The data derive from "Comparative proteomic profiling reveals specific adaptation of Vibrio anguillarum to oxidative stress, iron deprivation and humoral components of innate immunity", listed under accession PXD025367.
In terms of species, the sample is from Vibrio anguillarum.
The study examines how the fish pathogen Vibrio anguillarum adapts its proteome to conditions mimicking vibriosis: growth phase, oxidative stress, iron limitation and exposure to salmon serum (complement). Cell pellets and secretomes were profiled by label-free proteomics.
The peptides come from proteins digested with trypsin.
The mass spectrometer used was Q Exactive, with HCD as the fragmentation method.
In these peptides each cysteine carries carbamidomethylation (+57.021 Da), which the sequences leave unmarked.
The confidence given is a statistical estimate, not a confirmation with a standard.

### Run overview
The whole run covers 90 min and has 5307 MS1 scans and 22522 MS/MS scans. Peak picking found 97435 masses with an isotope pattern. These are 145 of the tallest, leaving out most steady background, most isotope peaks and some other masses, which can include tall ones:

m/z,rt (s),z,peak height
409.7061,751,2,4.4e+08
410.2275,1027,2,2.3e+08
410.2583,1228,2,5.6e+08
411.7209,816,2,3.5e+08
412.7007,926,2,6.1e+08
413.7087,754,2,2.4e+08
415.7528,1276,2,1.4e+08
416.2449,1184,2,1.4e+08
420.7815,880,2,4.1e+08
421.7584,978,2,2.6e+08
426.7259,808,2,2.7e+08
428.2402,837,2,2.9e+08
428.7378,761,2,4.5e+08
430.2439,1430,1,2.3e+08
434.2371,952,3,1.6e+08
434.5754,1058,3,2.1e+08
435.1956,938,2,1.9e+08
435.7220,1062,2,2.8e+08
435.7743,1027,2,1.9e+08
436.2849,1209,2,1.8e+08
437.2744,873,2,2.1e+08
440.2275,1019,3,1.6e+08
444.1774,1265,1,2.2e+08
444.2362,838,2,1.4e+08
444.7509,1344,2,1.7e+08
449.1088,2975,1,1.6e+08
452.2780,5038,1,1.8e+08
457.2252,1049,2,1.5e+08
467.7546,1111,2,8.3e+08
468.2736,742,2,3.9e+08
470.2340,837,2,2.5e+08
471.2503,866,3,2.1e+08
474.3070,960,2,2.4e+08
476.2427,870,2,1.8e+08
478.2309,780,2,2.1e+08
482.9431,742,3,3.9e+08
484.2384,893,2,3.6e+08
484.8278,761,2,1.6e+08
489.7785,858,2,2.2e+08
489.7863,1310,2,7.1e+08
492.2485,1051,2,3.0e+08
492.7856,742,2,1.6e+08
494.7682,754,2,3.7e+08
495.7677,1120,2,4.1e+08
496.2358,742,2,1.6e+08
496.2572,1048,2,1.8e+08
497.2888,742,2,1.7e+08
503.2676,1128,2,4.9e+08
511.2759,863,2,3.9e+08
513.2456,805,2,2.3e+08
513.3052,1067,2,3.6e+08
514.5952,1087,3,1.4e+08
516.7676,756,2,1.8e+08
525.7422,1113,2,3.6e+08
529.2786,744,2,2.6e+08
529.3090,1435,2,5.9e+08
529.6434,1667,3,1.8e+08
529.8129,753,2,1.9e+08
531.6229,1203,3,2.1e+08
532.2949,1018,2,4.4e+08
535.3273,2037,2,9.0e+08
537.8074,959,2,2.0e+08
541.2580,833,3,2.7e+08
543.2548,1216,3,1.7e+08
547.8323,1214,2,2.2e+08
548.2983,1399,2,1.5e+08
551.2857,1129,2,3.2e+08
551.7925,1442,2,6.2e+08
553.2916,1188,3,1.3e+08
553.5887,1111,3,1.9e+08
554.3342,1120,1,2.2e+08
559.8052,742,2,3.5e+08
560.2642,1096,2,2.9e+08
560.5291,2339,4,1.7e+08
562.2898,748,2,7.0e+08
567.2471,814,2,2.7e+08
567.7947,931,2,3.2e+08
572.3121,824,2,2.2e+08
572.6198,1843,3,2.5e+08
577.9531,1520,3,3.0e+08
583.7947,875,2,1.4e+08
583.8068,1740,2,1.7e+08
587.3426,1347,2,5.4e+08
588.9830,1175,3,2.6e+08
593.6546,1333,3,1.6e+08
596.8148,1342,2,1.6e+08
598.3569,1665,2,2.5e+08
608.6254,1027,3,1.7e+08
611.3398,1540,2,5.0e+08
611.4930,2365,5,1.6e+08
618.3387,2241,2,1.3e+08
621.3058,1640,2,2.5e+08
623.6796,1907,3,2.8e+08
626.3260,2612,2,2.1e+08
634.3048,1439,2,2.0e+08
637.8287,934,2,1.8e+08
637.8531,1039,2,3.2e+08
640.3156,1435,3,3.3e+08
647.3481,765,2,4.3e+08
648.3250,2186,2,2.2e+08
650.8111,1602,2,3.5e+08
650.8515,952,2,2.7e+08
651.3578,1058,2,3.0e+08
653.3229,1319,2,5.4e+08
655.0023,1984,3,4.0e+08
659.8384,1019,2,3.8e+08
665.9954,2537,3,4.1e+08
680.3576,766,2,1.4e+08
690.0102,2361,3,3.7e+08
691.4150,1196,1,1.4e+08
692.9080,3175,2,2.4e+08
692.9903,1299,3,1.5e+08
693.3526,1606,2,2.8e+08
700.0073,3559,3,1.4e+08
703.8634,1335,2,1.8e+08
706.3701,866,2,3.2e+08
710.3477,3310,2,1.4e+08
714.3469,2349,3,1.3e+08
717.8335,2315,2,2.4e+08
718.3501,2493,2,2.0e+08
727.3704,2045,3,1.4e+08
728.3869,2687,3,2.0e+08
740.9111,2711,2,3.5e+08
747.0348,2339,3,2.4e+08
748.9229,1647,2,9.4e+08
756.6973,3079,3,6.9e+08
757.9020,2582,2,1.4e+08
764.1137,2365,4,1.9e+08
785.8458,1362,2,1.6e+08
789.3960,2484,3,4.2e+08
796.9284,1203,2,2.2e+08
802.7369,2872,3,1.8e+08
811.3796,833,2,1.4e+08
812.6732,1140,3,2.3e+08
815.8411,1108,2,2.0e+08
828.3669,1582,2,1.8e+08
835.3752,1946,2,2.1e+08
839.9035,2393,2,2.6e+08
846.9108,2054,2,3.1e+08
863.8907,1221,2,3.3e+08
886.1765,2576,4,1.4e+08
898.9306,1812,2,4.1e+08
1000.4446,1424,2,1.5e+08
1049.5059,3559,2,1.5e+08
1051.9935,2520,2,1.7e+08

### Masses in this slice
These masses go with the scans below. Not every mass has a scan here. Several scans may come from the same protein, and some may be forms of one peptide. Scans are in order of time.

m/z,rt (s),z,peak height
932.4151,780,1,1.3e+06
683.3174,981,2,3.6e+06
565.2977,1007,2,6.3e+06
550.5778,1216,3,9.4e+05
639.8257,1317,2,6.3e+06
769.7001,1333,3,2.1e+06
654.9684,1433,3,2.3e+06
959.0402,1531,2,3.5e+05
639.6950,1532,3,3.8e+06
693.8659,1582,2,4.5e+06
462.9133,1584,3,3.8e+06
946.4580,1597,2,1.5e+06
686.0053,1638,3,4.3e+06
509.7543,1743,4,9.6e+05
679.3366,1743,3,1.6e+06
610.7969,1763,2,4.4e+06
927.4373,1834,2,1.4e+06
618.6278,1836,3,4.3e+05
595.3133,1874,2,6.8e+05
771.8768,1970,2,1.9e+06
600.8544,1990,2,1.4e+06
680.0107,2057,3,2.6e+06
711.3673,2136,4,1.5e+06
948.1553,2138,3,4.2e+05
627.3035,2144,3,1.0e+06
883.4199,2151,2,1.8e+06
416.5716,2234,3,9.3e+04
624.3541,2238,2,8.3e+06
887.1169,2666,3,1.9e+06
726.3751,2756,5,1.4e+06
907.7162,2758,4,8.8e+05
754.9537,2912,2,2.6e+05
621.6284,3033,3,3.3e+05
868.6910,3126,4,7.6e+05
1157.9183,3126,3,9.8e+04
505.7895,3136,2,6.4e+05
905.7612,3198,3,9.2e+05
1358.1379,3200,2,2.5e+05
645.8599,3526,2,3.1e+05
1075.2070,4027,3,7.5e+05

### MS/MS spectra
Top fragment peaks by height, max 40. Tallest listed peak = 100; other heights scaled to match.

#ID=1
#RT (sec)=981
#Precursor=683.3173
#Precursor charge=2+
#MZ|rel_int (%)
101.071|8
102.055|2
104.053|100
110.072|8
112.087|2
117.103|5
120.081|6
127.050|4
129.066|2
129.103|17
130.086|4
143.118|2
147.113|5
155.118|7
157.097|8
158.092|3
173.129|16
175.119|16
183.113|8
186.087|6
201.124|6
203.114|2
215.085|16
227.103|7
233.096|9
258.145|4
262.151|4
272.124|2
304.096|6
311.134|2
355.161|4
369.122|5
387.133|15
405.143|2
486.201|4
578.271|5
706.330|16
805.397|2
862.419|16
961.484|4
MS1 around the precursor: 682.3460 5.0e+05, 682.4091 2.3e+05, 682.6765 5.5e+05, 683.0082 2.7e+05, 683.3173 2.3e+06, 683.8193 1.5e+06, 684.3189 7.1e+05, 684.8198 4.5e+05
Fragment assignments: 101.071 (imm(Q)), 104.053 (imm(M)), 112.087 (imm(R-17)), 129.066 (int. GA), 129.103 (int. VG-28), 157.097 (int. VG), 158.092 (y1-17), 173.129 (int. TV-28), 175.119 (y1), 183.113 (int. TV-18), 186.087 (int. GQ), 201.124 (int. TV), 215.085 (int. MT-18), 233.096 (int. MT), 258.145 (int. TVG), 262.151 (y2), 304.096 (b3), 387.133 (b4-18), 405.143 (b4), 486.201 (b5-18), 578.271 (y5), 706.330 (y7), 805.397 (y8), 862.419 (y9), 961.484 (y10)
Putative peptide: GDMTVGVGAGQMSR (almost certain, 99%)

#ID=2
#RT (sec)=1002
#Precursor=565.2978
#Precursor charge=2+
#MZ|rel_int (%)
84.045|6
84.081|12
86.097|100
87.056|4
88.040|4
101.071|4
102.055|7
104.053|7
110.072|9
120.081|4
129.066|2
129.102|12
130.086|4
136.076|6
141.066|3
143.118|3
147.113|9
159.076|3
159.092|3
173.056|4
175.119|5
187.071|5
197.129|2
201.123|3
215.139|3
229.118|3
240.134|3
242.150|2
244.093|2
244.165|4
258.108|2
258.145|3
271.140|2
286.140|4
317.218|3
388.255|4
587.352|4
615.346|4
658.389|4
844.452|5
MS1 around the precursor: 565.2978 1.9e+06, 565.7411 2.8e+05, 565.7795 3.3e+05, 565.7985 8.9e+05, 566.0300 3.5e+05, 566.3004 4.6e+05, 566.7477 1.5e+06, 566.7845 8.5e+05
Fragment assignments: 84.045 (imm(Q-17)), 84.081 (imm(K-17)), 86.097 (imm(L/I)), 88.040 (a1), 101.071 (imm(Q)), 129.066 (int. AG), 129.102 (y1-18), 130.086 (y1-17), 147.113 (y1), 159.076 (int. DA-28), 173.056 (b2), 187.071 (int. DA), 201.123 (int. ID-28), 229.118 (int. ID), 242.150 (int. AGI), 258.108 (int. DAA), 258.145 (a3), 271.140 (int. AAQ), 286.140 (b3), 317.218 (y3), 388.255 (y4), 587.352 (y6), 658.389 (y7), 844.452 (y9)
Putative peptide: DGIDAAAQAGIK (almost certain, 99%)

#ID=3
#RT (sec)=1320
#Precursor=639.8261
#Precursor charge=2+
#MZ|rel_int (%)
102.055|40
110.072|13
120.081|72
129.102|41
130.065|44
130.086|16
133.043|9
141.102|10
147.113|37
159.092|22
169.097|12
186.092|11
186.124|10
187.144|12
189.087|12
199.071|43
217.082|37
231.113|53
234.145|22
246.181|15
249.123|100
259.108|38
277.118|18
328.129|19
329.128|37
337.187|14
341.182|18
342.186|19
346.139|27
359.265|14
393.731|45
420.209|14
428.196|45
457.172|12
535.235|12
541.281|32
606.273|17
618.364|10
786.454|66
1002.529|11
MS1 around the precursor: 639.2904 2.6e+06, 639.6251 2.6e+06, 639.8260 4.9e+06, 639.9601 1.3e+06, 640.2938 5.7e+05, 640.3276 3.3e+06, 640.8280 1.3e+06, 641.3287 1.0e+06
Fragment assignments: 102.055 (a1), 120.081 (imm(F)), 129.102 (y1-18), 130.086 (y1-17), 133.043 (imm(C(cam))), 141.102 (int. PA-28), 147.113 (y1), 169.097 (int. PA), 189.087 (int. SE-28), 199.071 (int. SE-18), 217.082 (int. SE), 246.181 (y2), 249.123 (a2), 259.108 (b2-18), 277.118 (b2), 329.128 (int. PAC), 346.139 (b3-18), 359.265 (y3), 393.731 (y7(2+)), 428.196 (int. PACV), 541.281 (int. PACVI), 618.364 (y5), 786.454 (y7), 1002.529 (y9)
Putative peptide: EFSEPACVIVK (almost certain, 99%)

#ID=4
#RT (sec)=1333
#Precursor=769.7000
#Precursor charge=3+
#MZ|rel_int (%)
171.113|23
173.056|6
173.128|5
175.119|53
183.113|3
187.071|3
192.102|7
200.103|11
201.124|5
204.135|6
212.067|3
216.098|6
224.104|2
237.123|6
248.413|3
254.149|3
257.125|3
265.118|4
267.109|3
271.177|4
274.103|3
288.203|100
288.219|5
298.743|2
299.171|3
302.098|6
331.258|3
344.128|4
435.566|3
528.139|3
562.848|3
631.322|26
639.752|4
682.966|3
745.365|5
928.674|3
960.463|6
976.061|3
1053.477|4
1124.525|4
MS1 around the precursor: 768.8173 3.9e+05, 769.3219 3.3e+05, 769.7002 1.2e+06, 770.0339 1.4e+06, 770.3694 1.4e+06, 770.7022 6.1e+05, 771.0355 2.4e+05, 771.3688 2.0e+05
Fragment assignments: 171.113 (b2), 173.128 (int. SI-28), 175.119 (y1), 183.113 (int. SI-18), 187.071 (int. EG), 200.103 (int. AQ), 201.124 (int. SI), 216.098 (int. TN), 237.123 (int. YT-28), 257.125 (int. QQ), 265.118 (int. YT), 267.109 (int. HE), 271.177 (a3), 274.103 (int. EGS), 288.203 (y2), 299.171 (b3), 344.128 (int. PMD), 631.322 (y5), 745.365 (y6), 960.463 (y8), 1053.477 (b10-18)
Putative peptide: VAQQFHEGSSIYTNNPMDLR (highly likely, 90%)

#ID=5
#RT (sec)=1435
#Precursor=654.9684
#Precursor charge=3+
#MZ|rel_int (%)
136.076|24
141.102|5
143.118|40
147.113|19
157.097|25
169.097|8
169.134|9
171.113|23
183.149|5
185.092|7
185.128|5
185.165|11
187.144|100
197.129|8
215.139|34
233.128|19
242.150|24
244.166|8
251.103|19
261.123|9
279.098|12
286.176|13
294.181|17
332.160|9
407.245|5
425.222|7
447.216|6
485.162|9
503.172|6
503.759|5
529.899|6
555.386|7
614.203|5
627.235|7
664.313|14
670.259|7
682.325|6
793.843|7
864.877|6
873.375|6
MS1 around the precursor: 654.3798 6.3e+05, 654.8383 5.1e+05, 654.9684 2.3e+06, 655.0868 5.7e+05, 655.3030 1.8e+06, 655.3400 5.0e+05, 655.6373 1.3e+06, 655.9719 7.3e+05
Fragment assignments: nothing assigned
Putative peptide: no confident match

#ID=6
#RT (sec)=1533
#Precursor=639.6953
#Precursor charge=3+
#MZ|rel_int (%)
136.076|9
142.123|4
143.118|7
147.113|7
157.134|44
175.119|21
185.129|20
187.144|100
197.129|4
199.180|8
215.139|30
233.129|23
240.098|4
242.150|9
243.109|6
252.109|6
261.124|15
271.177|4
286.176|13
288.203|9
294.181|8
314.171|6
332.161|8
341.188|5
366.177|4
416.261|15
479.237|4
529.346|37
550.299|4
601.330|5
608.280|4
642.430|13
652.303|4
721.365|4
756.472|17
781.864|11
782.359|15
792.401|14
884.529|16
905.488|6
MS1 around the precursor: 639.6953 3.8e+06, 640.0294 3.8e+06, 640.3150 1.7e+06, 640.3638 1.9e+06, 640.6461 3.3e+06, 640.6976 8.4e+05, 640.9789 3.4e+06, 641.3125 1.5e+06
Fragment assignments: 157.134 (a2), 175.119 (y1), 185.129 (b2), 242.150 (int. QL), 243.109 (int. NQ), 252.109 (int. HN), 271.177 (y2-17), 286.176 (a3), 288.203 (y2), 314.171 (b3), 366.177 (int. EVH), 416.261 (y3), 479.237 (int. VHNQ), 529.346 (y4), 550.299 (b5), 642.430 (y5), 756.472 (y6), 792.401 (b7), 884.529 (y7), 905.488 (b8)
Putative peptide: ALEVHNQLQQNILQIR (almost certain, 99%)

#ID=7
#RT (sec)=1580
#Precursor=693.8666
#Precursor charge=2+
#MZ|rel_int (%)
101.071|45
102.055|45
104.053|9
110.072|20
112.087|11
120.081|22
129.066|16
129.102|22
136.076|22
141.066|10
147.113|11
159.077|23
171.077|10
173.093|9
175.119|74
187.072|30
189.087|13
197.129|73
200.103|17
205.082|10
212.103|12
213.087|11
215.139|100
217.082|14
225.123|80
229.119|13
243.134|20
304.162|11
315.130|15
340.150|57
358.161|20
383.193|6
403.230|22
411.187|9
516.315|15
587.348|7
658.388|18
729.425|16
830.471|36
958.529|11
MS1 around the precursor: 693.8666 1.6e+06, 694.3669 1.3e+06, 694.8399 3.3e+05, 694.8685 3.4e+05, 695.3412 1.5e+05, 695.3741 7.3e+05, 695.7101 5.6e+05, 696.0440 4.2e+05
Fragment assignments: 101.071 (imm(Q)), 102.055 (a1), 112.087 (imm(R-17)), 159.077 (int. DA-28), 173.093 (int. TA), 175.119 (y1), 187.072 (int. DA), 200.103 (int. AQ), 215.139 (a2), 225.123 (b2-18), 229.119 (int. LD), 243.134 (b2), 304.162 (y2), 315.130 (int. DAQ), 340.150 (b3-18), 358.161 (b3), 403.230 (y3), 411.187 (b4-18), 516.315 (y4), 587.348 (y5), 658.388 (y6), 729.425 (y7), 830.471 (y8), 958.529 (y9)
Putative peptide: ELDAQTAAAIVER (almost certain, 99%)

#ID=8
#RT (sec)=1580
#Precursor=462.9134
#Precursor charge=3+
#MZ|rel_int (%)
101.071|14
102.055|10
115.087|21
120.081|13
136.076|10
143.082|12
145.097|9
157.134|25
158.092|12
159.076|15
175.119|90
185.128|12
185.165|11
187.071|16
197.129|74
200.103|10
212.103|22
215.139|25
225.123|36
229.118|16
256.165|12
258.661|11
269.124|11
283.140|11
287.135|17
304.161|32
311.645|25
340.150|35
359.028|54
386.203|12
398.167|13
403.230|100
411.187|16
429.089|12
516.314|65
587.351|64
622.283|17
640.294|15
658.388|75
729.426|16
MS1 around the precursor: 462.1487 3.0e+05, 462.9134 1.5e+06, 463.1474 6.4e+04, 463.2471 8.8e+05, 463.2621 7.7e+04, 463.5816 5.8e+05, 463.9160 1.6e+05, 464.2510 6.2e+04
The same neutral mass as scan 7, at another charge and at about the same time. Shared peaks include scan 7's y1, y2, y3, y4, y5, y6 and y7.
Fragment assignments: 101.071 (imm(Q)), 102.055 (a1), 115.087 (int. AA-28), 143.082 (int. AA), 157.134 (int. AI-28), 158.092 (y1-17), 159.076 (int. DA-28), 175.119 (y1), 185.128 (int. AI), 187.071 (int. DA), 200.103 (int. AQ), 215.139 (a2), 225.123 (b2-18), 229.118 (int. LD), 256.165 (int. AAI), 258.661 (y4(2+)), 287.135 (y2-17), 304.161 (y2), 340.150 (b3-18), 386.203 (y3-17), 403.230 (y3), 411.187 (b4-18), 516.314 (y4), 587.351 (y5), 640.294 (b6-18), 658.388 (y6), 729.426 (y7)
Putative peptide: ELDAQTAAAIVER (almost certain, 99%)

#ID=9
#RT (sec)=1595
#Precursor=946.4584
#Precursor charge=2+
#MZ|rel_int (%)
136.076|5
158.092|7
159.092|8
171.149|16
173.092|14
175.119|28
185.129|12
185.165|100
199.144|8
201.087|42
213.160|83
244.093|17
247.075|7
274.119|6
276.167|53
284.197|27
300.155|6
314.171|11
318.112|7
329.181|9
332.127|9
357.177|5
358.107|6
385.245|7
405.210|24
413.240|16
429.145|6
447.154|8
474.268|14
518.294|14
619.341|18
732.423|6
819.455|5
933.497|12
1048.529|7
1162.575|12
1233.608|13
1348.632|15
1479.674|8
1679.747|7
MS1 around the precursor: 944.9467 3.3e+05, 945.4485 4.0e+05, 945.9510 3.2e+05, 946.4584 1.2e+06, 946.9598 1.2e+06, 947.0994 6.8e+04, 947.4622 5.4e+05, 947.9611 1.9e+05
Fragment assignments: 158.092 (y1-17), 173.092 (int. AE-28), 175.119 (y1), 185.129 (int. IA), 185.165 (a2), 201.087 (int. AE), 213.160 (b2), 247.075 (int. MD), 276.167 (y2), 284.197 (b3), 314.171 (int. IAE), 318.112 (int. MDA), 332.127 (int. AEM), 385.245 (a4), 405.210 (y3), 413.240 (b4), 447.154 (int. AEMD), 518.294 (y4), 619.341 (y5), 732.423 (y6), 819.455 (y7), 933.497 (y8), 1048.529 (y9), 1162.575 (y10), 1233.608 (y11), 1348.632 (y12), 1479.674 (y13), 1679.747 (y15)
Putative peptide: VIAEMDANDNSLTLETR (almost certain, 99%)

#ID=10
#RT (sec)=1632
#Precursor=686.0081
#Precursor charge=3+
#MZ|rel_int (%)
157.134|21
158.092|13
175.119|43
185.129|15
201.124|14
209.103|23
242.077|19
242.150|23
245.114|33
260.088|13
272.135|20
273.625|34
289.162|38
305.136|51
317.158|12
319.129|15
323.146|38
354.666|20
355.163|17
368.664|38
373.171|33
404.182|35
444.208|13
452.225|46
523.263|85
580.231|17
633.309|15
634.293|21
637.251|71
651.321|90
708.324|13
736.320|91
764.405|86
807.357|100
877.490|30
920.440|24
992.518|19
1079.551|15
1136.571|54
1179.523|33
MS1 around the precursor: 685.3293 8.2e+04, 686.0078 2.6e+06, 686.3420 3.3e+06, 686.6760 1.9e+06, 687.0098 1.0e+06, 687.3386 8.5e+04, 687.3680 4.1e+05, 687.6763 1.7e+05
Fragment assignments: 157.134 (int. AL-28), 158.092 (y1-17), 175.119 (y1), 185.129 (int. AL), 209.103 (b2), 242.077 (int. GSD-18), 242.150 (int. LQ), 260.088 (int. GSD), 272.135 (y2-17), 289.162 (y2), 305.136 (b3-18), 319.129 (b6(2+)), 323.146 (b3), 368.664 (b7(2+)), 373.171 (int. LGSD), 404.182 (b8(2+)), 452.225 (y3), 523.263 (y4), 580.231 (b5), 634.293 (y5-17), 637.251 (b6), 651.321 (y5), 708.324 (a7), 736.320 (b7), 764.405 (y6), 807.357 (b8), 877.490 (y7), 920.440 (b9), 992.518 (y8), 1079.551 (y9), 1136.571 (y10), 1179.523 (b12)
Putative peptide: HANPCGVALGSDILQAYNR (almost certain, 99%)

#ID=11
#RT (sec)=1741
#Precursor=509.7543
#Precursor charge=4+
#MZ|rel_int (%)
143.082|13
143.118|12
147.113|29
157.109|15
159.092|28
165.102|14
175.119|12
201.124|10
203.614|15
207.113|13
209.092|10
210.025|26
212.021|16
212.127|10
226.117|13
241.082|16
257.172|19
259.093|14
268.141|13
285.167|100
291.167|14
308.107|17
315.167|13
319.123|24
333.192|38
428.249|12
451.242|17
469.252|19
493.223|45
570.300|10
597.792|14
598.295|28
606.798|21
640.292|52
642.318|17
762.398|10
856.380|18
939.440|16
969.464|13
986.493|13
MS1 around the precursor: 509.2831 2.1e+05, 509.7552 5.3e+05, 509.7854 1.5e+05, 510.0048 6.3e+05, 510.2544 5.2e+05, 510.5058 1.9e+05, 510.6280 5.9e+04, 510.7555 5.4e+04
Fragment assignments: 147.113 (y1), 159.092 (imm(W)), 226.117 (int. QP), 241.082 (int. EE-18), 257.172 (a2), 259.093 (int. EE), 268.141 (b2-17), 285.167 (b2), 308.107 (int. FC), 315.167 (int. KDA), 333.192 (y2), 428.249 (int. IKDA), 451.242 (b4-18), 469.252 (b4), 493.223 (y3), 570.300 (a5), 597.792 (b10-18(2+)), 598.295 (b5), 606.798 (b10(2+)), 640.292 (y4), 642.318 (b11(2+)), 856.380 (b7), 939.440 (y7), 969.464 (b8)
Putative peptide: RQPSEEEIKDALFCWK (almost certain, 99%)

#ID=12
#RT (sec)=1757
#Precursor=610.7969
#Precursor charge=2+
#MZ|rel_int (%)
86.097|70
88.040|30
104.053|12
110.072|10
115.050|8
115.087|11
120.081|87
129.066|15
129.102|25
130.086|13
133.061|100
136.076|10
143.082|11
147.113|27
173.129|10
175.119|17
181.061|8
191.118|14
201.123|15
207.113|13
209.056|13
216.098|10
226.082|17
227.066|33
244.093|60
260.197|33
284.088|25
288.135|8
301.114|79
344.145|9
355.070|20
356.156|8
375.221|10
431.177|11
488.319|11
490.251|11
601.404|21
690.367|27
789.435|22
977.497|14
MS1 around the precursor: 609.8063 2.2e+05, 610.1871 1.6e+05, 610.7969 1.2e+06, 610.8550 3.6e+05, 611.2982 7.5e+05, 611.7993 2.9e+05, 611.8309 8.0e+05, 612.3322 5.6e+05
Fragment assignments: 86.097 (imm(L/I)), 88.040 (a1), 104.053 (imm(M)), 129.102 (y1-18), 130.086 (y1-17), 147.113 (y1), 173.129 (int. SL-28), 201.123 (int. SL), 216.098 (a2), 226.082 (b2-18), 227.066 (b2-17), 244.093 (b2), 260.197 (y2), 284.088 (b3-17), 288.135 (int. GMV), 301.114 (b3), 344.145 (int. LDD), 375.221 (y3), 431.177 (int. SLDD), 490.251 (y4), 690.367 (y6), 789.435 (y7), 977.497 (y9)
Putative peptide: DQGMVSLDDLK (almost certain, 99%)

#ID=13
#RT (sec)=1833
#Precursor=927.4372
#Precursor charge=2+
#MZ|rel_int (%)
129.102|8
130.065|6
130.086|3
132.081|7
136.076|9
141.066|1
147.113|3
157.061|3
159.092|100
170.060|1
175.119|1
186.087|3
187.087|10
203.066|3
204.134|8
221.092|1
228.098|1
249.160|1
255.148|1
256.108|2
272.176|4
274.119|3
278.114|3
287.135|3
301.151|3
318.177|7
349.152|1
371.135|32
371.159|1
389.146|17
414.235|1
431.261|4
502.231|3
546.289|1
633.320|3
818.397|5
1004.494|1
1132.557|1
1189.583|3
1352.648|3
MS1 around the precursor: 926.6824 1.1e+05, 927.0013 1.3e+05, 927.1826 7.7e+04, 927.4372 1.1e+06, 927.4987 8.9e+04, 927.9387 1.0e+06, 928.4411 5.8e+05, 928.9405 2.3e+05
Fragment assignments: 129.102 (y1-18), 130.086 (y1-17), 136.076 (imm(Y)), 147.113 (y1), 159.092 (imm(W)), 186.087 (int. GQ), 203.066 (b2), 204.134 (y2), 221.092 (int. YG), 256.108 (int. SW-18), 274.119 (int. SW), 278.114 (int. YGG), 301.151 (y3-17), 318.177 (y3), 349.152 (int. YGGA), 371.135 (b3-18), 389.146 (b3), 414.235 (y4-17), 431.261 (y4), 502.231 (b4), 546.289 (y5), 633.320 (y6), 818.397 (y8), 1004.494 (y10), 1132.557 (y12), 1189.583 (y13), 1352.648 (y14)
Putative peptide: DSWIYGGASVGQSDLNGK (almost certain, 99%)

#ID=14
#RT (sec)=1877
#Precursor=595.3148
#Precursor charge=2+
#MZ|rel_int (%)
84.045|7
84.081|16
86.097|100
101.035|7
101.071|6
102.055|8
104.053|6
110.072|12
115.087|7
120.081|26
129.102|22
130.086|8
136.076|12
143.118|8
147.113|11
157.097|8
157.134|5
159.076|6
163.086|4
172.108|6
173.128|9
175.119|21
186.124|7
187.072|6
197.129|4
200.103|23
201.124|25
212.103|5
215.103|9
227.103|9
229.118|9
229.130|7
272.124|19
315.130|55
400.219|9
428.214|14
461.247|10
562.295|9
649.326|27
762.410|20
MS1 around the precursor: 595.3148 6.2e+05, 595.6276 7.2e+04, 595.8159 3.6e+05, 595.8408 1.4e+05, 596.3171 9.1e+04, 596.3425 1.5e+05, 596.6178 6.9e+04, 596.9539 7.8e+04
Fragment assignments: 86.097 (imm(L/I)), 101.035 (b1), 159.076 (int. TG), 172.108 (a2), 173.128 (int. LS-28), 175.119 (y1), 200.103 (b2), 201.124 (int. LS), 215.103 (int. VD), 229.118 (int. DI), 229.130 (y2-17), 315.130 (b3), 400.219 (a4), 428.214 (b4), 461.247 (y5), 562.295 (y6), 649.326 (y7), 762.410 (y8)
Putative peptide: [+43.0058]-GVDILSTGGTAR (highly likely, 85%)

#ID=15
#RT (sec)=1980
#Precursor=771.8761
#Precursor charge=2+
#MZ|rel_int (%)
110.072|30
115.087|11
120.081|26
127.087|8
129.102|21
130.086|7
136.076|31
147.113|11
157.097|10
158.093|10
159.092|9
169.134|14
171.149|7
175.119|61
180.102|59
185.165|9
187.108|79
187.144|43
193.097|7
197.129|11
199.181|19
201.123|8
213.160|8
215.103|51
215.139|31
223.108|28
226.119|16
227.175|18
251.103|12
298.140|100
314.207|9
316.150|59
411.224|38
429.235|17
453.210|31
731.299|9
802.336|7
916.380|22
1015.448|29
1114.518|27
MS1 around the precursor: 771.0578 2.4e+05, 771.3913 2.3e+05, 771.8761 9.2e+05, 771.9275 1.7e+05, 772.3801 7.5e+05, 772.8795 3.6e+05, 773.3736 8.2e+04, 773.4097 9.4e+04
Fragment assignments: 136.076 (imm(Y)), 158.093 (y1-17), 175.119 (y1), 185.165 (int. IV-28), 187.108 (a2), 187.144 (int. TI-28), 197.129 (int. TI-18), 201.123 (int. VT), 213.160 (int. IV), 215.103 (b2), 215.139 (int. TI), 298.140 (b3-18), 314.207 (int. VTI), 316.150 (b3), 411.224 (b4-18), 429.235 (b4), 453.210 (y3), 731.299 (y5), 802.336 (y6), 916.380 (y7), 1015.448 (y8), 1114.518 (y9)
Putative peptide: DVTIVVNAYDYDR (almost certain, 99%)

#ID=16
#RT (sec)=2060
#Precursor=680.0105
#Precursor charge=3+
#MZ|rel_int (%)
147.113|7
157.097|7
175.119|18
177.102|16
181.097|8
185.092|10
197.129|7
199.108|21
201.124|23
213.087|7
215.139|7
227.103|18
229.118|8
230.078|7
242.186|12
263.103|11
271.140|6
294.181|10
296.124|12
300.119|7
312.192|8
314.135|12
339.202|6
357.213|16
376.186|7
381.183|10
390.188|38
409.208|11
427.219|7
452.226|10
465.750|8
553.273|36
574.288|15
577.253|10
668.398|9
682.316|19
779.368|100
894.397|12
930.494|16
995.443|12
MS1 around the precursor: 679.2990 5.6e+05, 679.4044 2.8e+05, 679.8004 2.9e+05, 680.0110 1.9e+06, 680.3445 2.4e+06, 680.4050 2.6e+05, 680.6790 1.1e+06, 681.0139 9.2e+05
Fragment assignments: 175.119 (y1), 181.097 (int. PT-18), 185.092 (int. DP-28), 197.129 (int. TL-18), 199.108 (int. PT), 201.124 (int. DI-28), 213.087 (int. DP), 215.139 (int. TL), 227.103 (int. PE), 229.118 (int. DI), 242.186 (b2), 263.103 (int. FD), 294.181 (int. PTL-18), 296.124 (int. DPT-18), 312.192 (int. PTL), 314.135 (int. DPT), 339.202 (b3-18), 357.213 (b3), 376.186 (int. LFD), 381.183 (y6-18(2+)), 390.188 (y6(2+)), 427.219 (int. DPTL), 452.226 (y3), 465.750 (b8(2+)), 553.273 (y4), 574.288 (int. PTLFD), 668.398 (b6), 682.316 (y5), 779.368 (y6), 894.397 (y7), 930.494 (b8), 995.443 (y8)
Putative peptide: LKDPTLFDITDPETYNR (almost certain, 99%)

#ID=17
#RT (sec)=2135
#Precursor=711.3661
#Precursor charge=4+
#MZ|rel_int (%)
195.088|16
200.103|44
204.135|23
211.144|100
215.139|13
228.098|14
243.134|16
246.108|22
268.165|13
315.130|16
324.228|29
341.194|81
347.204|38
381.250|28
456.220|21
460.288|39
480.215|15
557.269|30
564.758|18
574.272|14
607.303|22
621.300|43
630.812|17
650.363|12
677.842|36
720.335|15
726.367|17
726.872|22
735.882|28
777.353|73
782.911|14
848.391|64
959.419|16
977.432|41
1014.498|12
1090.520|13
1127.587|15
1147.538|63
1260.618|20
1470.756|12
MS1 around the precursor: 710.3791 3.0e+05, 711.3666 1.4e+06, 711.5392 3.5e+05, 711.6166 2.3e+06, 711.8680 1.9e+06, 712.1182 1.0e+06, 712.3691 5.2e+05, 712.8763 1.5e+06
Fragment assignments: 195.088 (int. HG), 204.135 (y2), 211.144 (int. LP), 215.139 (int. LE-28), 228.098 (b3-18), 243.134 (int. LE), 246.108 (b3), 315.130 (b4-18), 324.228 (int. ILP), 341.194 (y3), 381.250 (int. GILP), 456.220 (y4), 480.215 (y9-18(2+)), 557.269 (y5), 564.758 (b12-18(2+)), 574.272 (y11(2+)), 621.300 (b13-18(2+)), 630.812 (y12(2+)), 677.842 (b14-18(2+)), 720.335 (y6), 726.367 (b15-18(2+)), 726.872 (b15-18(2+) 13C), 735.882 (y14(2+)), 777.353 (y7), 782.911 (b16-18(2+)), 848.391 (y8), 959.419 (y9-18), 977.432 (y9), 1090.520 (y10), 1147.538 (y11), 1260.618 (y12), 1470.756 (y14)
Putative peptide: SGTSYNIHAGTGILPLIGLEAGYTDHGK (highly likely, 90%)

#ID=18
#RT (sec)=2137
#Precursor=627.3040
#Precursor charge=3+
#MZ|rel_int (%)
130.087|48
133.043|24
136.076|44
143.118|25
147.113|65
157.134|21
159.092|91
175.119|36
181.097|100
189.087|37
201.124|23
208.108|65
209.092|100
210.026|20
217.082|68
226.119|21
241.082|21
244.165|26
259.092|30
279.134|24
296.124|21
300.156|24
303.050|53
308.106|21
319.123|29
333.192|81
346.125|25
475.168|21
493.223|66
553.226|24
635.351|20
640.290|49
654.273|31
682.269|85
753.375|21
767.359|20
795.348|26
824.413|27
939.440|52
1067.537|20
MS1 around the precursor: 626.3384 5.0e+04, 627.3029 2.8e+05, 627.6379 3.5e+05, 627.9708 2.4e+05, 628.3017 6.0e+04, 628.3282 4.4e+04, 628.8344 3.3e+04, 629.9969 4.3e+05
Against scan 11, this peptide measures about 156.10 Da lighter. The peaks in common include scan 11's y1, y2, y3, y4 and y7.
Fragment assignments: 130.087 (y1-17), 133.043 (imm(C(cam))), 147.113 (y1), 159.092 (imm(W)), 189.087 (int. SE-28), 208.108 (b2-18), 209.092 (b2-17), 217.082 (int. SE), 226.119 (b2), 241.082 (int. EE-18), 259.092 (int. EE), 296.124 (b3-17), 300.156 (int. DAL), 308.106 (int. FC), 333.192 (y2), 346.125 (int. SEE), 475.168 (int. SEEE), 493.223 (y3), 553.226 (b5-18), 640.290 (y4), 682.269 (b6-18), 753.375 (y5), 795.348 (b7-18), 824.413 (y6), 939.440 (y7), 1067.537 (y8)
Putative peptide: QPSEEEIKDALFCWK (almost certain, 99%)

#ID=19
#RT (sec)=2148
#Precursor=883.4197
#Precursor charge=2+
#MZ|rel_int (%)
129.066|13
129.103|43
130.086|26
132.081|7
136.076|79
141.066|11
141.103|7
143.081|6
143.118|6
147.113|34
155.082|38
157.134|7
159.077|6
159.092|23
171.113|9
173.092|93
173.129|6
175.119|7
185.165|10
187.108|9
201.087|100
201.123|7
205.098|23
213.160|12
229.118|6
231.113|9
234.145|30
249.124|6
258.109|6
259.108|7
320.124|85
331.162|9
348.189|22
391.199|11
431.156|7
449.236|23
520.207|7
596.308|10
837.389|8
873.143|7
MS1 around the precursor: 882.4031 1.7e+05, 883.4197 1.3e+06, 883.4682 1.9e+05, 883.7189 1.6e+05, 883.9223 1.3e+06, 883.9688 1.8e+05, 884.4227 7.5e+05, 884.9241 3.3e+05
Fragment assignments: 129.103 (y1-18), 130.086 (y1-17), 136.076 (imm(Y)), 147.113 (y1), 173.092 (a2), 173.129 (int. SL-28), 201.087 (b2), 201.123 (int. SL), 205.098 (int. FG), 231.113 (int. FT-18), 234.145 (y2), 249.124 (int. FT), 320.124 (int. FGD), 331.162 (y3-17), 348.189 (y3), 449.236 (y4), 520.207 (b5), 596.308 (y5)
Putative peptide: AEFGDVYSTSLFTNSK (highly likely, 90%)

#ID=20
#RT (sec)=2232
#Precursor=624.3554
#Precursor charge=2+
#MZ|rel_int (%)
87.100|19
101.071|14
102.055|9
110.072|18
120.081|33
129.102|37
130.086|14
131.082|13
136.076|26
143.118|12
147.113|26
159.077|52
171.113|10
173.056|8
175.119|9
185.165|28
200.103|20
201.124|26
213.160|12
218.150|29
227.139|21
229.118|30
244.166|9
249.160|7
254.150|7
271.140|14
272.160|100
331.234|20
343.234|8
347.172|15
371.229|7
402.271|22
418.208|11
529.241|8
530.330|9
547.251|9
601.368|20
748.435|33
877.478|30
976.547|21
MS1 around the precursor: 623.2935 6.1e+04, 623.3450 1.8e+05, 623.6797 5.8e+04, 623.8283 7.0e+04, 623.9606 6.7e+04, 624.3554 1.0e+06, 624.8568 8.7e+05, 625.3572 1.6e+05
Fragment assignments: 101.071 (imm(Q)), 102.055 (imm(E)), 120.081 (imm(F)), 129.102 (y1-18), 130.086 (y1-17), 131.082 (a2), 143.118 (int. GI-28), 147.113 (y1), 159.077 (b2), 171.113 (int. GI), 185.165 (int. IV-28), 200.103 (int. AQ), 201.124 (y2-17), 213.160 (int. IV), 218.150 (y2), 229.118 (int. VE), 244.166 (a3), 254.150 (b3-18), 271.140 (int. AQA), 272.160 (b3), 331.234 (y3), 343.234 (a4), 347.172 (int. FAQ), 371.229 (b4), 402.271 (y4), 418.208 (int. FAQA), 530.330 (y5), 601.368 (y6), 748.435 (y7), 877.478 (y8), 976.547 (y9)
Putative peptide: TGIVEFAQALAK (almost certain, 99%)

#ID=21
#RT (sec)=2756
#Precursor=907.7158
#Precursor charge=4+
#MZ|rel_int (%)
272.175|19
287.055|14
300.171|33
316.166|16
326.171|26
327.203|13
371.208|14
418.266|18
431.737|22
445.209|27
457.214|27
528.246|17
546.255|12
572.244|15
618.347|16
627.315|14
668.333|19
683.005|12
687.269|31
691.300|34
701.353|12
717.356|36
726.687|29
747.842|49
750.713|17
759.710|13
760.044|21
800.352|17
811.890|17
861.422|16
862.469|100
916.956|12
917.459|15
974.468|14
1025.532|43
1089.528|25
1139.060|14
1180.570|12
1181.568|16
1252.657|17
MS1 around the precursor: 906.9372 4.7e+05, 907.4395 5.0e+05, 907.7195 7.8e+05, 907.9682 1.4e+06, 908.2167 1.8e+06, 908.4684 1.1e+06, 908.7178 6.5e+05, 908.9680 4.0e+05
Fragment assignments: 316.166 (int. PFA), 326.171 (int. PID), 327.203 (int. VNL), 418.266 (y4), 431.737 (y8(2+)), 445.209 (int. DMVV), 457.214 (b4), 546.255 (int. PFAET), 572.244 (b5), 618.347 (y6), 687.269 (b6), 691.300 (b12(2+)), 726.687 (b19(3+)), 747.842 (b13(2+)), 759.710 (b20(3+)), 760.044 (b20(3+) 13C), 800.352 (b7), 811.890 (b14(2+)), 862.469 (y8), 916.956 (b16(2+)), 917.459 (b16(2+) 13C), 974.468 (b17(2+)), 1025.532 (y9), 1089.528 (b19(2+)), 1139.060 (b20(2+)), 1252.657 (y11)
Putative peptide: RGQDDDIMQQHGIKPIDMVVVNLYPFAETVAK (almost certain, 99%)

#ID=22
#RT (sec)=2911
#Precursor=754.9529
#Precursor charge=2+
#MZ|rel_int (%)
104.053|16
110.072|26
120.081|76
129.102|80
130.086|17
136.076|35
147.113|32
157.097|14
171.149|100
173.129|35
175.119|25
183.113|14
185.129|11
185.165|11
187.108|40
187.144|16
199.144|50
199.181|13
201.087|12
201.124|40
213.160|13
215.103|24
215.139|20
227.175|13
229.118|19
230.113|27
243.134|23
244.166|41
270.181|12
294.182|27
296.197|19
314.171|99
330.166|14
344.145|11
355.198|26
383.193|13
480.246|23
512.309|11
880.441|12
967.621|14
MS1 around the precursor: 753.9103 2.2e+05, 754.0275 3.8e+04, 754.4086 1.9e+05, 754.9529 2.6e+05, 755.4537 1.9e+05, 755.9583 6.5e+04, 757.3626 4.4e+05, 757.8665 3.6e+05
Fragment assignments: 129.102 (y1-18), 130.086 (y1-17), 147.113 (y1), 171.149 (a2), 199.144 (b2), 244.166 (y2), 270.181 (int. GIV), 314.171 (b3), 344.145 (int. DVE), 355.198 (y3-18), 967.621 (y9)
Putative peptide: VVDVEGIVLIVEPK (highly likely, 90%)

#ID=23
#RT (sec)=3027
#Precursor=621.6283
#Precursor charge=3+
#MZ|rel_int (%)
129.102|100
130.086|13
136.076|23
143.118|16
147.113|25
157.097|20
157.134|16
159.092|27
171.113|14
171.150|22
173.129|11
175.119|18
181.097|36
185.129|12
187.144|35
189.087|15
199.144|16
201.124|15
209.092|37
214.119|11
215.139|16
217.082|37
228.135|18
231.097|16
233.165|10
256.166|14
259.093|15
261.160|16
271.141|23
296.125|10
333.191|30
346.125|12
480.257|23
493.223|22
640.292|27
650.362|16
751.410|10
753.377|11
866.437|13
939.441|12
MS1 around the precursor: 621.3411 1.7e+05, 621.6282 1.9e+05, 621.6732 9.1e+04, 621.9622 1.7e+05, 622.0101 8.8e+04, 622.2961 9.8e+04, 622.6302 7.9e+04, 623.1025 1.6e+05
Relative to scan 18, the neutral mass is about 17.03 Da lighter. Shared peaks include that scan's y1, y2, y3, y4, y5 and y7. Shifted by that mass: scan 18's b2 to 209.092.
Fragment assignments: 129.102 (y1-18), 130.086 (y1-17), 147.113 (y1), 159.092 (imm(W)), 181.097 (a2), 209.092 (b2), 296.125 (b3), 333.191 (y2), 346.125 (int. SEE), 493.223 (y3), 640.292 (y4), 753.377 (y5), 939.441 (y7)
Putative peptide: [-17.0265]-QPSEEEIKDALFCWK (almost certain, 99%)
Looks chimeric with: GVVTELGAVAVDTGIFTGR/3 at m/z 621.34, with 157.097 (b2), 175.119 (y1), 256.166 (b3), 480.257 (y4), 650.362 (y6), 751.410 (y7), 866.437 (y8)

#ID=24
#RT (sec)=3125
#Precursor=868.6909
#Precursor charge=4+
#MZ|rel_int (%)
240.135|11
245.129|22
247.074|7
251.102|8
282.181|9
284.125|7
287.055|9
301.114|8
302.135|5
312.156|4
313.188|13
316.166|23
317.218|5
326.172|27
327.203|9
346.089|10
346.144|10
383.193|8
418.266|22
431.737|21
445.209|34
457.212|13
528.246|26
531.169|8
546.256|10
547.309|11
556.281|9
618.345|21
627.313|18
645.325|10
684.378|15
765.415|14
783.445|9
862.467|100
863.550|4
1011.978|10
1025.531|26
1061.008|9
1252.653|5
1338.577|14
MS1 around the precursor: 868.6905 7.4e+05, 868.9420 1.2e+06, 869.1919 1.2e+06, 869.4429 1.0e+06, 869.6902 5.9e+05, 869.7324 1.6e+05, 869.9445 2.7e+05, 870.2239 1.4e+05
Compared with scan 21, the neutral mass is about 156.10 Da lighter. The peaks in common include that scan's y4, y6, y8, y8(2+), y9 and y11. Moved by the same mass, divided by the ion's charge: scan 21's b4 to 301.114 (b3 here), b6 to 531.169 (b5 here), b20(2+) to 1061.008 (b19(2+) here).
Fragment assignments: 245.129 (int. PF), 247.074 (int. DM), 284.125 (int. AET-18), 301.114 (b3), 302.135 (int. AET), 313.188 (int. VVN), 316.166 (int. PFA), 317.218 (y3), 326.172 (int. PID), 327.203 (int. VNL), 346.089 (int. DDD), 346.144 (int. DMV), 418.266 (y4), 431.737 (y8(2+)), 445.209 (int. DMVV), 457.212 (int. PIDM), 531.169 (b5), 546.256 (int. PFAET), 547.309 (y5), 556.281 (int. PIDMV), 618.345 (y6), 645.325 (int. PFAETV), 765.415 (y7), 862.467 (y8), 1025.531 (y9), 1061.008 (b19(2+)), 1252.653 (y11), 1338.577 (b12)
Putative peptide: GQDDDIMQQHGIKPIDMVVVNLYPFAETVAK (highly likely, 90%)

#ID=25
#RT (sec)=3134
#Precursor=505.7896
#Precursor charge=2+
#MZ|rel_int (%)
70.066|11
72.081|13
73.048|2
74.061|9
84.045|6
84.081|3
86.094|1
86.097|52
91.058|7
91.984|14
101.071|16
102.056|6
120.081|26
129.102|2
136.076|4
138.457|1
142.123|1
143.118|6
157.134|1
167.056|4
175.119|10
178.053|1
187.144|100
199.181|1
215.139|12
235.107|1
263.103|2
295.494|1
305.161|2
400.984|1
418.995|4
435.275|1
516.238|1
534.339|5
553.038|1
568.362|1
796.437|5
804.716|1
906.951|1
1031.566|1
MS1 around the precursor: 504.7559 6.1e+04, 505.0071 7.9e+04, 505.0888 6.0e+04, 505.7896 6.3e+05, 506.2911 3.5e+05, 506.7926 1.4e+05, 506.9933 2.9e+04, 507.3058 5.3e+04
Fragment assignments: 72.081 (imm(V)), 74.061 (a1), 86.097 (imm(L/I)), 120.081 (imm(F)), 175.119 (y1), 187.144 (a2), 215.139 (b2), 235.107 (int. FD-28), 263.103 (int. FD), 305.161 (y2-17), 435.275 (y3), 534.339 (y4), 796.437 (y6)
Putative peptide: TLFDVLFR (about even, 55%)

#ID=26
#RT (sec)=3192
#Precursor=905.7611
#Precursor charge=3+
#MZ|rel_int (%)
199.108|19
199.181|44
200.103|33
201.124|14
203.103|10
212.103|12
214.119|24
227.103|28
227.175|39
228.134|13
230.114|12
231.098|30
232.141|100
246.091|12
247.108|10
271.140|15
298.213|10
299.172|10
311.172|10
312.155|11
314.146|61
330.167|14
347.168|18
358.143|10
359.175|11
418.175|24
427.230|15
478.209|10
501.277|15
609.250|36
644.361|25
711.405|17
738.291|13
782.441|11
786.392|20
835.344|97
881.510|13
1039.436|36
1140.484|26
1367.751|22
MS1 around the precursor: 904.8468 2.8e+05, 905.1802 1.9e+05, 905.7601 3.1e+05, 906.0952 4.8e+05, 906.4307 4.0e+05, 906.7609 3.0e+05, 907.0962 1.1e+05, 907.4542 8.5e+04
Fragment assignments: 199.108 (int. PE-28), 199.181 (a2), 201.124 (int. VT), 227.103 (int. PE), 227.175 (b2), 231.098 (y4-17(2+)), 232.141 (y2), 298.213 (b3), 299.172 (int. QGI), 312.155 (int. VTE-18), 330.167 (int. VTE), 347.168 (y3), 358.143 (int. PEM), 418.175 (y7(2+)), 478.209 (y4), 609.250 (y5), 711.405 (b7), 738.291 (y6), 782.441 (b8), 835.344 (y7), 881.510 (b9), 1039.436 (y9), 1140.484 (y10)
Putative peptide: LLADQGIAVTEVSDYTGFPEMMDGR (almost certain, 99%)

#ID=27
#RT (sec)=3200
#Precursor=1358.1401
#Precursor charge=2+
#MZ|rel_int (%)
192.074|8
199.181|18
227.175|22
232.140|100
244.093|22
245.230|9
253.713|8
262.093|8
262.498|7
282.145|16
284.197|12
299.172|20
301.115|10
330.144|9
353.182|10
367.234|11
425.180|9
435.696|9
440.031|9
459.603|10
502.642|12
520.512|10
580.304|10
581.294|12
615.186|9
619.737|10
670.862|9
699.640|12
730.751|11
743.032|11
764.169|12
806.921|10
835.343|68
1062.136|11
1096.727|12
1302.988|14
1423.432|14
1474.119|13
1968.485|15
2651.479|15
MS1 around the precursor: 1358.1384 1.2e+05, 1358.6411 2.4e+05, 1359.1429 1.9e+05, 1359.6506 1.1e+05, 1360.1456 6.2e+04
The same neutral mass as scan 26, in a different charge state and at about the same time. Recurring here: that scan's b2, y2 and y7.
Fragment assignments: 199.181 (a2), 227.175 (b2), 232.140 (y2), 284.197 (int. IAV), 299.172 (int. QGI), 301.115 (int. DQG), 330.144 (y3-17), 580.304 (b6-18), 581.294 (b6-17), 835.343 (y7)
Putative peptide: LLADQGIAVTEVSDYTGFPEMMDGR (about even, 60%)

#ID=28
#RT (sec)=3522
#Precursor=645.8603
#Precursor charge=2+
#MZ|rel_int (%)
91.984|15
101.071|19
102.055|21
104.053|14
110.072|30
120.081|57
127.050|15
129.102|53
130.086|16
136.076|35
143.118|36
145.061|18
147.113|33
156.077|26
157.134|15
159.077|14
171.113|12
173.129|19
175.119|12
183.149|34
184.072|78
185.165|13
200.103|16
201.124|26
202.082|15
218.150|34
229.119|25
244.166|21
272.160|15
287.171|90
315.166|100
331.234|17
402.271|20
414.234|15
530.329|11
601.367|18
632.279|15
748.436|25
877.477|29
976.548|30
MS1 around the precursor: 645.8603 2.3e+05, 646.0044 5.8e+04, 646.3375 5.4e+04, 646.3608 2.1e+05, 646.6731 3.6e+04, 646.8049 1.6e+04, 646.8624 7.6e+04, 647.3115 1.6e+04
Against scan 20, this peptide measures about 43.01 Da heavier. Recurring here: scan 20's y2, y3, y4, y5, y6, y7, y8 and y9. Moved by the same mass: that scan's b2 to 202.082, b3 to 315.166, b4 to 414.234.
Fragment assignments: 101.071 (imm(Q)), 102.055 (imm(E)), 120.081 (imm(F)), 129.102 (y1-18), 130.086 (y1-17), 143.118 (int. GI-28), 145.061 (b1), 147.113 (y1), 171.113 (int. GI), 184.072 (b2-18), 200.103 (int. AQ), 201.124 (y2-17), 202.082 (b2), 218.150 (y2), 229.119 (int. VE), 287.171 (a3), 315.166 (b3), 331.234 (y3), 402.271 (y4), 414.234 (b4), 530.329 (y5), 601.367 (y6), 748.436 (y7), 877.477 (y8), 976.548 (y9)
Putative peptide: [+43.0058]-TGIVEFAQALAK (highly likely, 90%)

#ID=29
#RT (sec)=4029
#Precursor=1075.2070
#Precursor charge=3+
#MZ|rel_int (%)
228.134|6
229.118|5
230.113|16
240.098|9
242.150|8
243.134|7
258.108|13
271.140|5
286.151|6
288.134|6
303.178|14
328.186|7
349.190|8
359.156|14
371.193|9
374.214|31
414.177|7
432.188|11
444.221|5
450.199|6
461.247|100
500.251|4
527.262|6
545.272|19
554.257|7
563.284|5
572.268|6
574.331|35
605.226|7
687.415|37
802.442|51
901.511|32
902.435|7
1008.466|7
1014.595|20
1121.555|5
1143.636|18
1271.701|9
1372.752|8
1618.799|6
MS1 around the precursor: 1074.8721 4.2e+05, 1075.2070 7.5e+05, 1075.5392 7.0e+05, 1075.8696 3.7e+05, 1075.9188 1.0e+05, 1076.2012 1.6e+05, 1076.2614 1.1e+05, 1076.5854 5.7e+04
Fragment assignments: 228.134 (int. NI), 229.118 (int. ID), 230.113 (int. TQ), 240.098 (int. EQ-18), 243.134 (int. IE), 258.108 (int. EQ), 271.140 (int. NGV), 286.151 (y2-17), 303.178 (y2), 328.186 (int. LVD), 359.156 (int. TQE), 371.193 (int. IEQ), 374.214 (y3), 432.188 (b5-18), 444.221 (y4-17), 450.199 (b5), 461.247 (y4), 545.272 (b6-18), 563.284 (b6), 574.331 (y5), 687.415 (y6), 802.442 (y7), 901.511 (y8), 902.435 (b10-18), 1014.595 (y9), 1143.636 (y10), 1271.701 (y11), 1372.752 (y12), 1618.799 (y14)
Putative peptide: GSFGTISNGVIEQSNIDMTQELVDLISAQR as its M+1 isotope (highly likely, 85%)

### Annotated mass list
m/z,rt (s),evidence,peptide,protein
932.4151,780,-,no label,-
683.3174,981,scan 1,GDMTVGVGAGQMSR,purH
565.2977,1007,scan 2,DGIDAAAQAGIK,purH
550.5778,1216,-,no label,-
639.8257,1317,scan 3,EFSEPACVIVK,purH
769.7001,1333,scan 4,VAQQFHEGSSIYTNNPMDLR,flgE
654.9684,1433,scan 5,no label,-
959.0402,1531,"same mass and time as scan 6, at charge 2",ALEVHNQLQQNILQIR,flgE
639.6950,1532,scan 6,ALEVHNQLQQNILQIR,flgE
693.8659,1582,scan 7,ELDAQTAAAIVER,purH
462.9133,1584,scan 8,ELDAQTAAAIVER,purH
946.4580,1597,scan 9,VIAEMDANDNSLTLETR,purH
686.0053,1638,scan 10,HANPCGVALGSDILQAYNR,purH
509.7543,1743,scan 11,RQPSEEEIKDALFCWK,purH
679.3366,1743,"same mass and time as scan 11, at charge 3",RQPSEEEIKDALFCWK,purH
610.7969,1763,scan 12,DQGMVSLDDLK,purH
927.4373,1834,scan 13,DSWIYGGASVGQSDLNGK,Porin family protein (A0ABD4QU63)
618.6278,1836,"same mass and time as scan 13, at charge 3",DSWIYGGASVGQSDLNGK,Porin family protein (A0ABD4QU63)
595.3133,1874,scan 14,[+43.0058]-GVDILSTGGTAR,purH
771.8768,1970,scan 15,DVTIVVNAYDYDR,purH
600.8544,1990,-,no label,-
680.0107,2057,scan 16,LKDPTLFDITDPETYNR,flgE
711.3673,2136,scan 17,SGTSYNIHAGTGILPLIGLEAGYTDHGK,Porin family protein (A0ABD4QU63)
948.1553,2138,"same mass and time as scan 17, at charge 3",SGTSYNIHAGTGILPLIGLEAGYTDHGK,Porin family protein (A0ABD4QU63)
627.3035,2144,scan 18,QPSEEEIKDALFCWK,purH
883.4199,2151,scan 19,AEFGDVYSTSLFTNSK,flgE
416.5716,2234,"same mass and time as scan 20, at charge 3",TGIVEFAQALAK,purH
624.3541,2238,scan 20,TGIVEFAQALAK,purH
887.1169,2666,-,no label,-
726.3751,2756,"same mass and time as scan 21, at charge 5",RGQDDDIMQQHGIKPIDMVVVNLYPFAETVAK,purH
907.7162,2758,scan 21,RGQDDDIMQQHGIKPIDMVVVNLYPFAETVAK,purH
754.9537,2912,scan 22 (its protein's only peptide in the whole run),VVDVEGIVLIVEPK,NfeD family protein (A0A1Q1LSI4) (rests on one peptide)
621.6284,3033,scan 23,[-17.0265]-QPSEEEIKDALFCWK,purH
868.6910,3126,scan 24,GQDDDIMQQHGIKPIDMVVVNLYPFAETVAK,purH
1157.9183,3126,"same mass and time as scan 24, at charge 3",GQDDDIMQQHGIKPIDMVVVNLYPFAETVAK,purH
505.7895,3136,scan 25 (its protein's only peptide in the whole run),TLFDVLFR (uncertain),"napA, if the peptide is right (rests on one peptide)"
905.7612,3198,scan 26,LLADQGIAVTEVSDYTGFPEMMDGR,purH
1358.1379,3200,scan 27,LLADQGIAVTEVSDYTGFPEMMDGR (uncertain),"purH, if the peptide is right"
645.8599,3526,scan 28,[+43.0058]-TGIVEFAQALAK,purH
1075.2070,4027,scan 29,GSFGTISNGVIEQSNIDMTQELVDLISAQR as its M+1 isotope,flgE

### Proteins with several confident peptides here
- Scans 1, 2, 3, 7, 8, 9, 10, 11, 12, 14, 15, 18, 20, 21, 23, 24, 26 and 28: 15 peptides of Bifunctional purine biosynthesis protein PurH (purH, A0AAW4ASF8). These scans cover residues 18-29, 31-67, 83-114, 143-172, 278-307, 326-338, 393-403, 408-423, 438-451 and 484-495 of its 530 residues. Scan 27 may belong here too.
- Scans 4, 6, 16, 19 and 29: 5 peptides of Flagellar hook protein FlgE (flgE, A0AAW4BFP8). These scans cover residues 36-51, 63-82, 172-188, 382-411 and 419-434 of its 434 residues.
- Scans 13 and 17: 2 peptides of Porin family protein (EAY46_00910, A0ABD4QU63). These scans cover residues 20-65 of its 160 residues.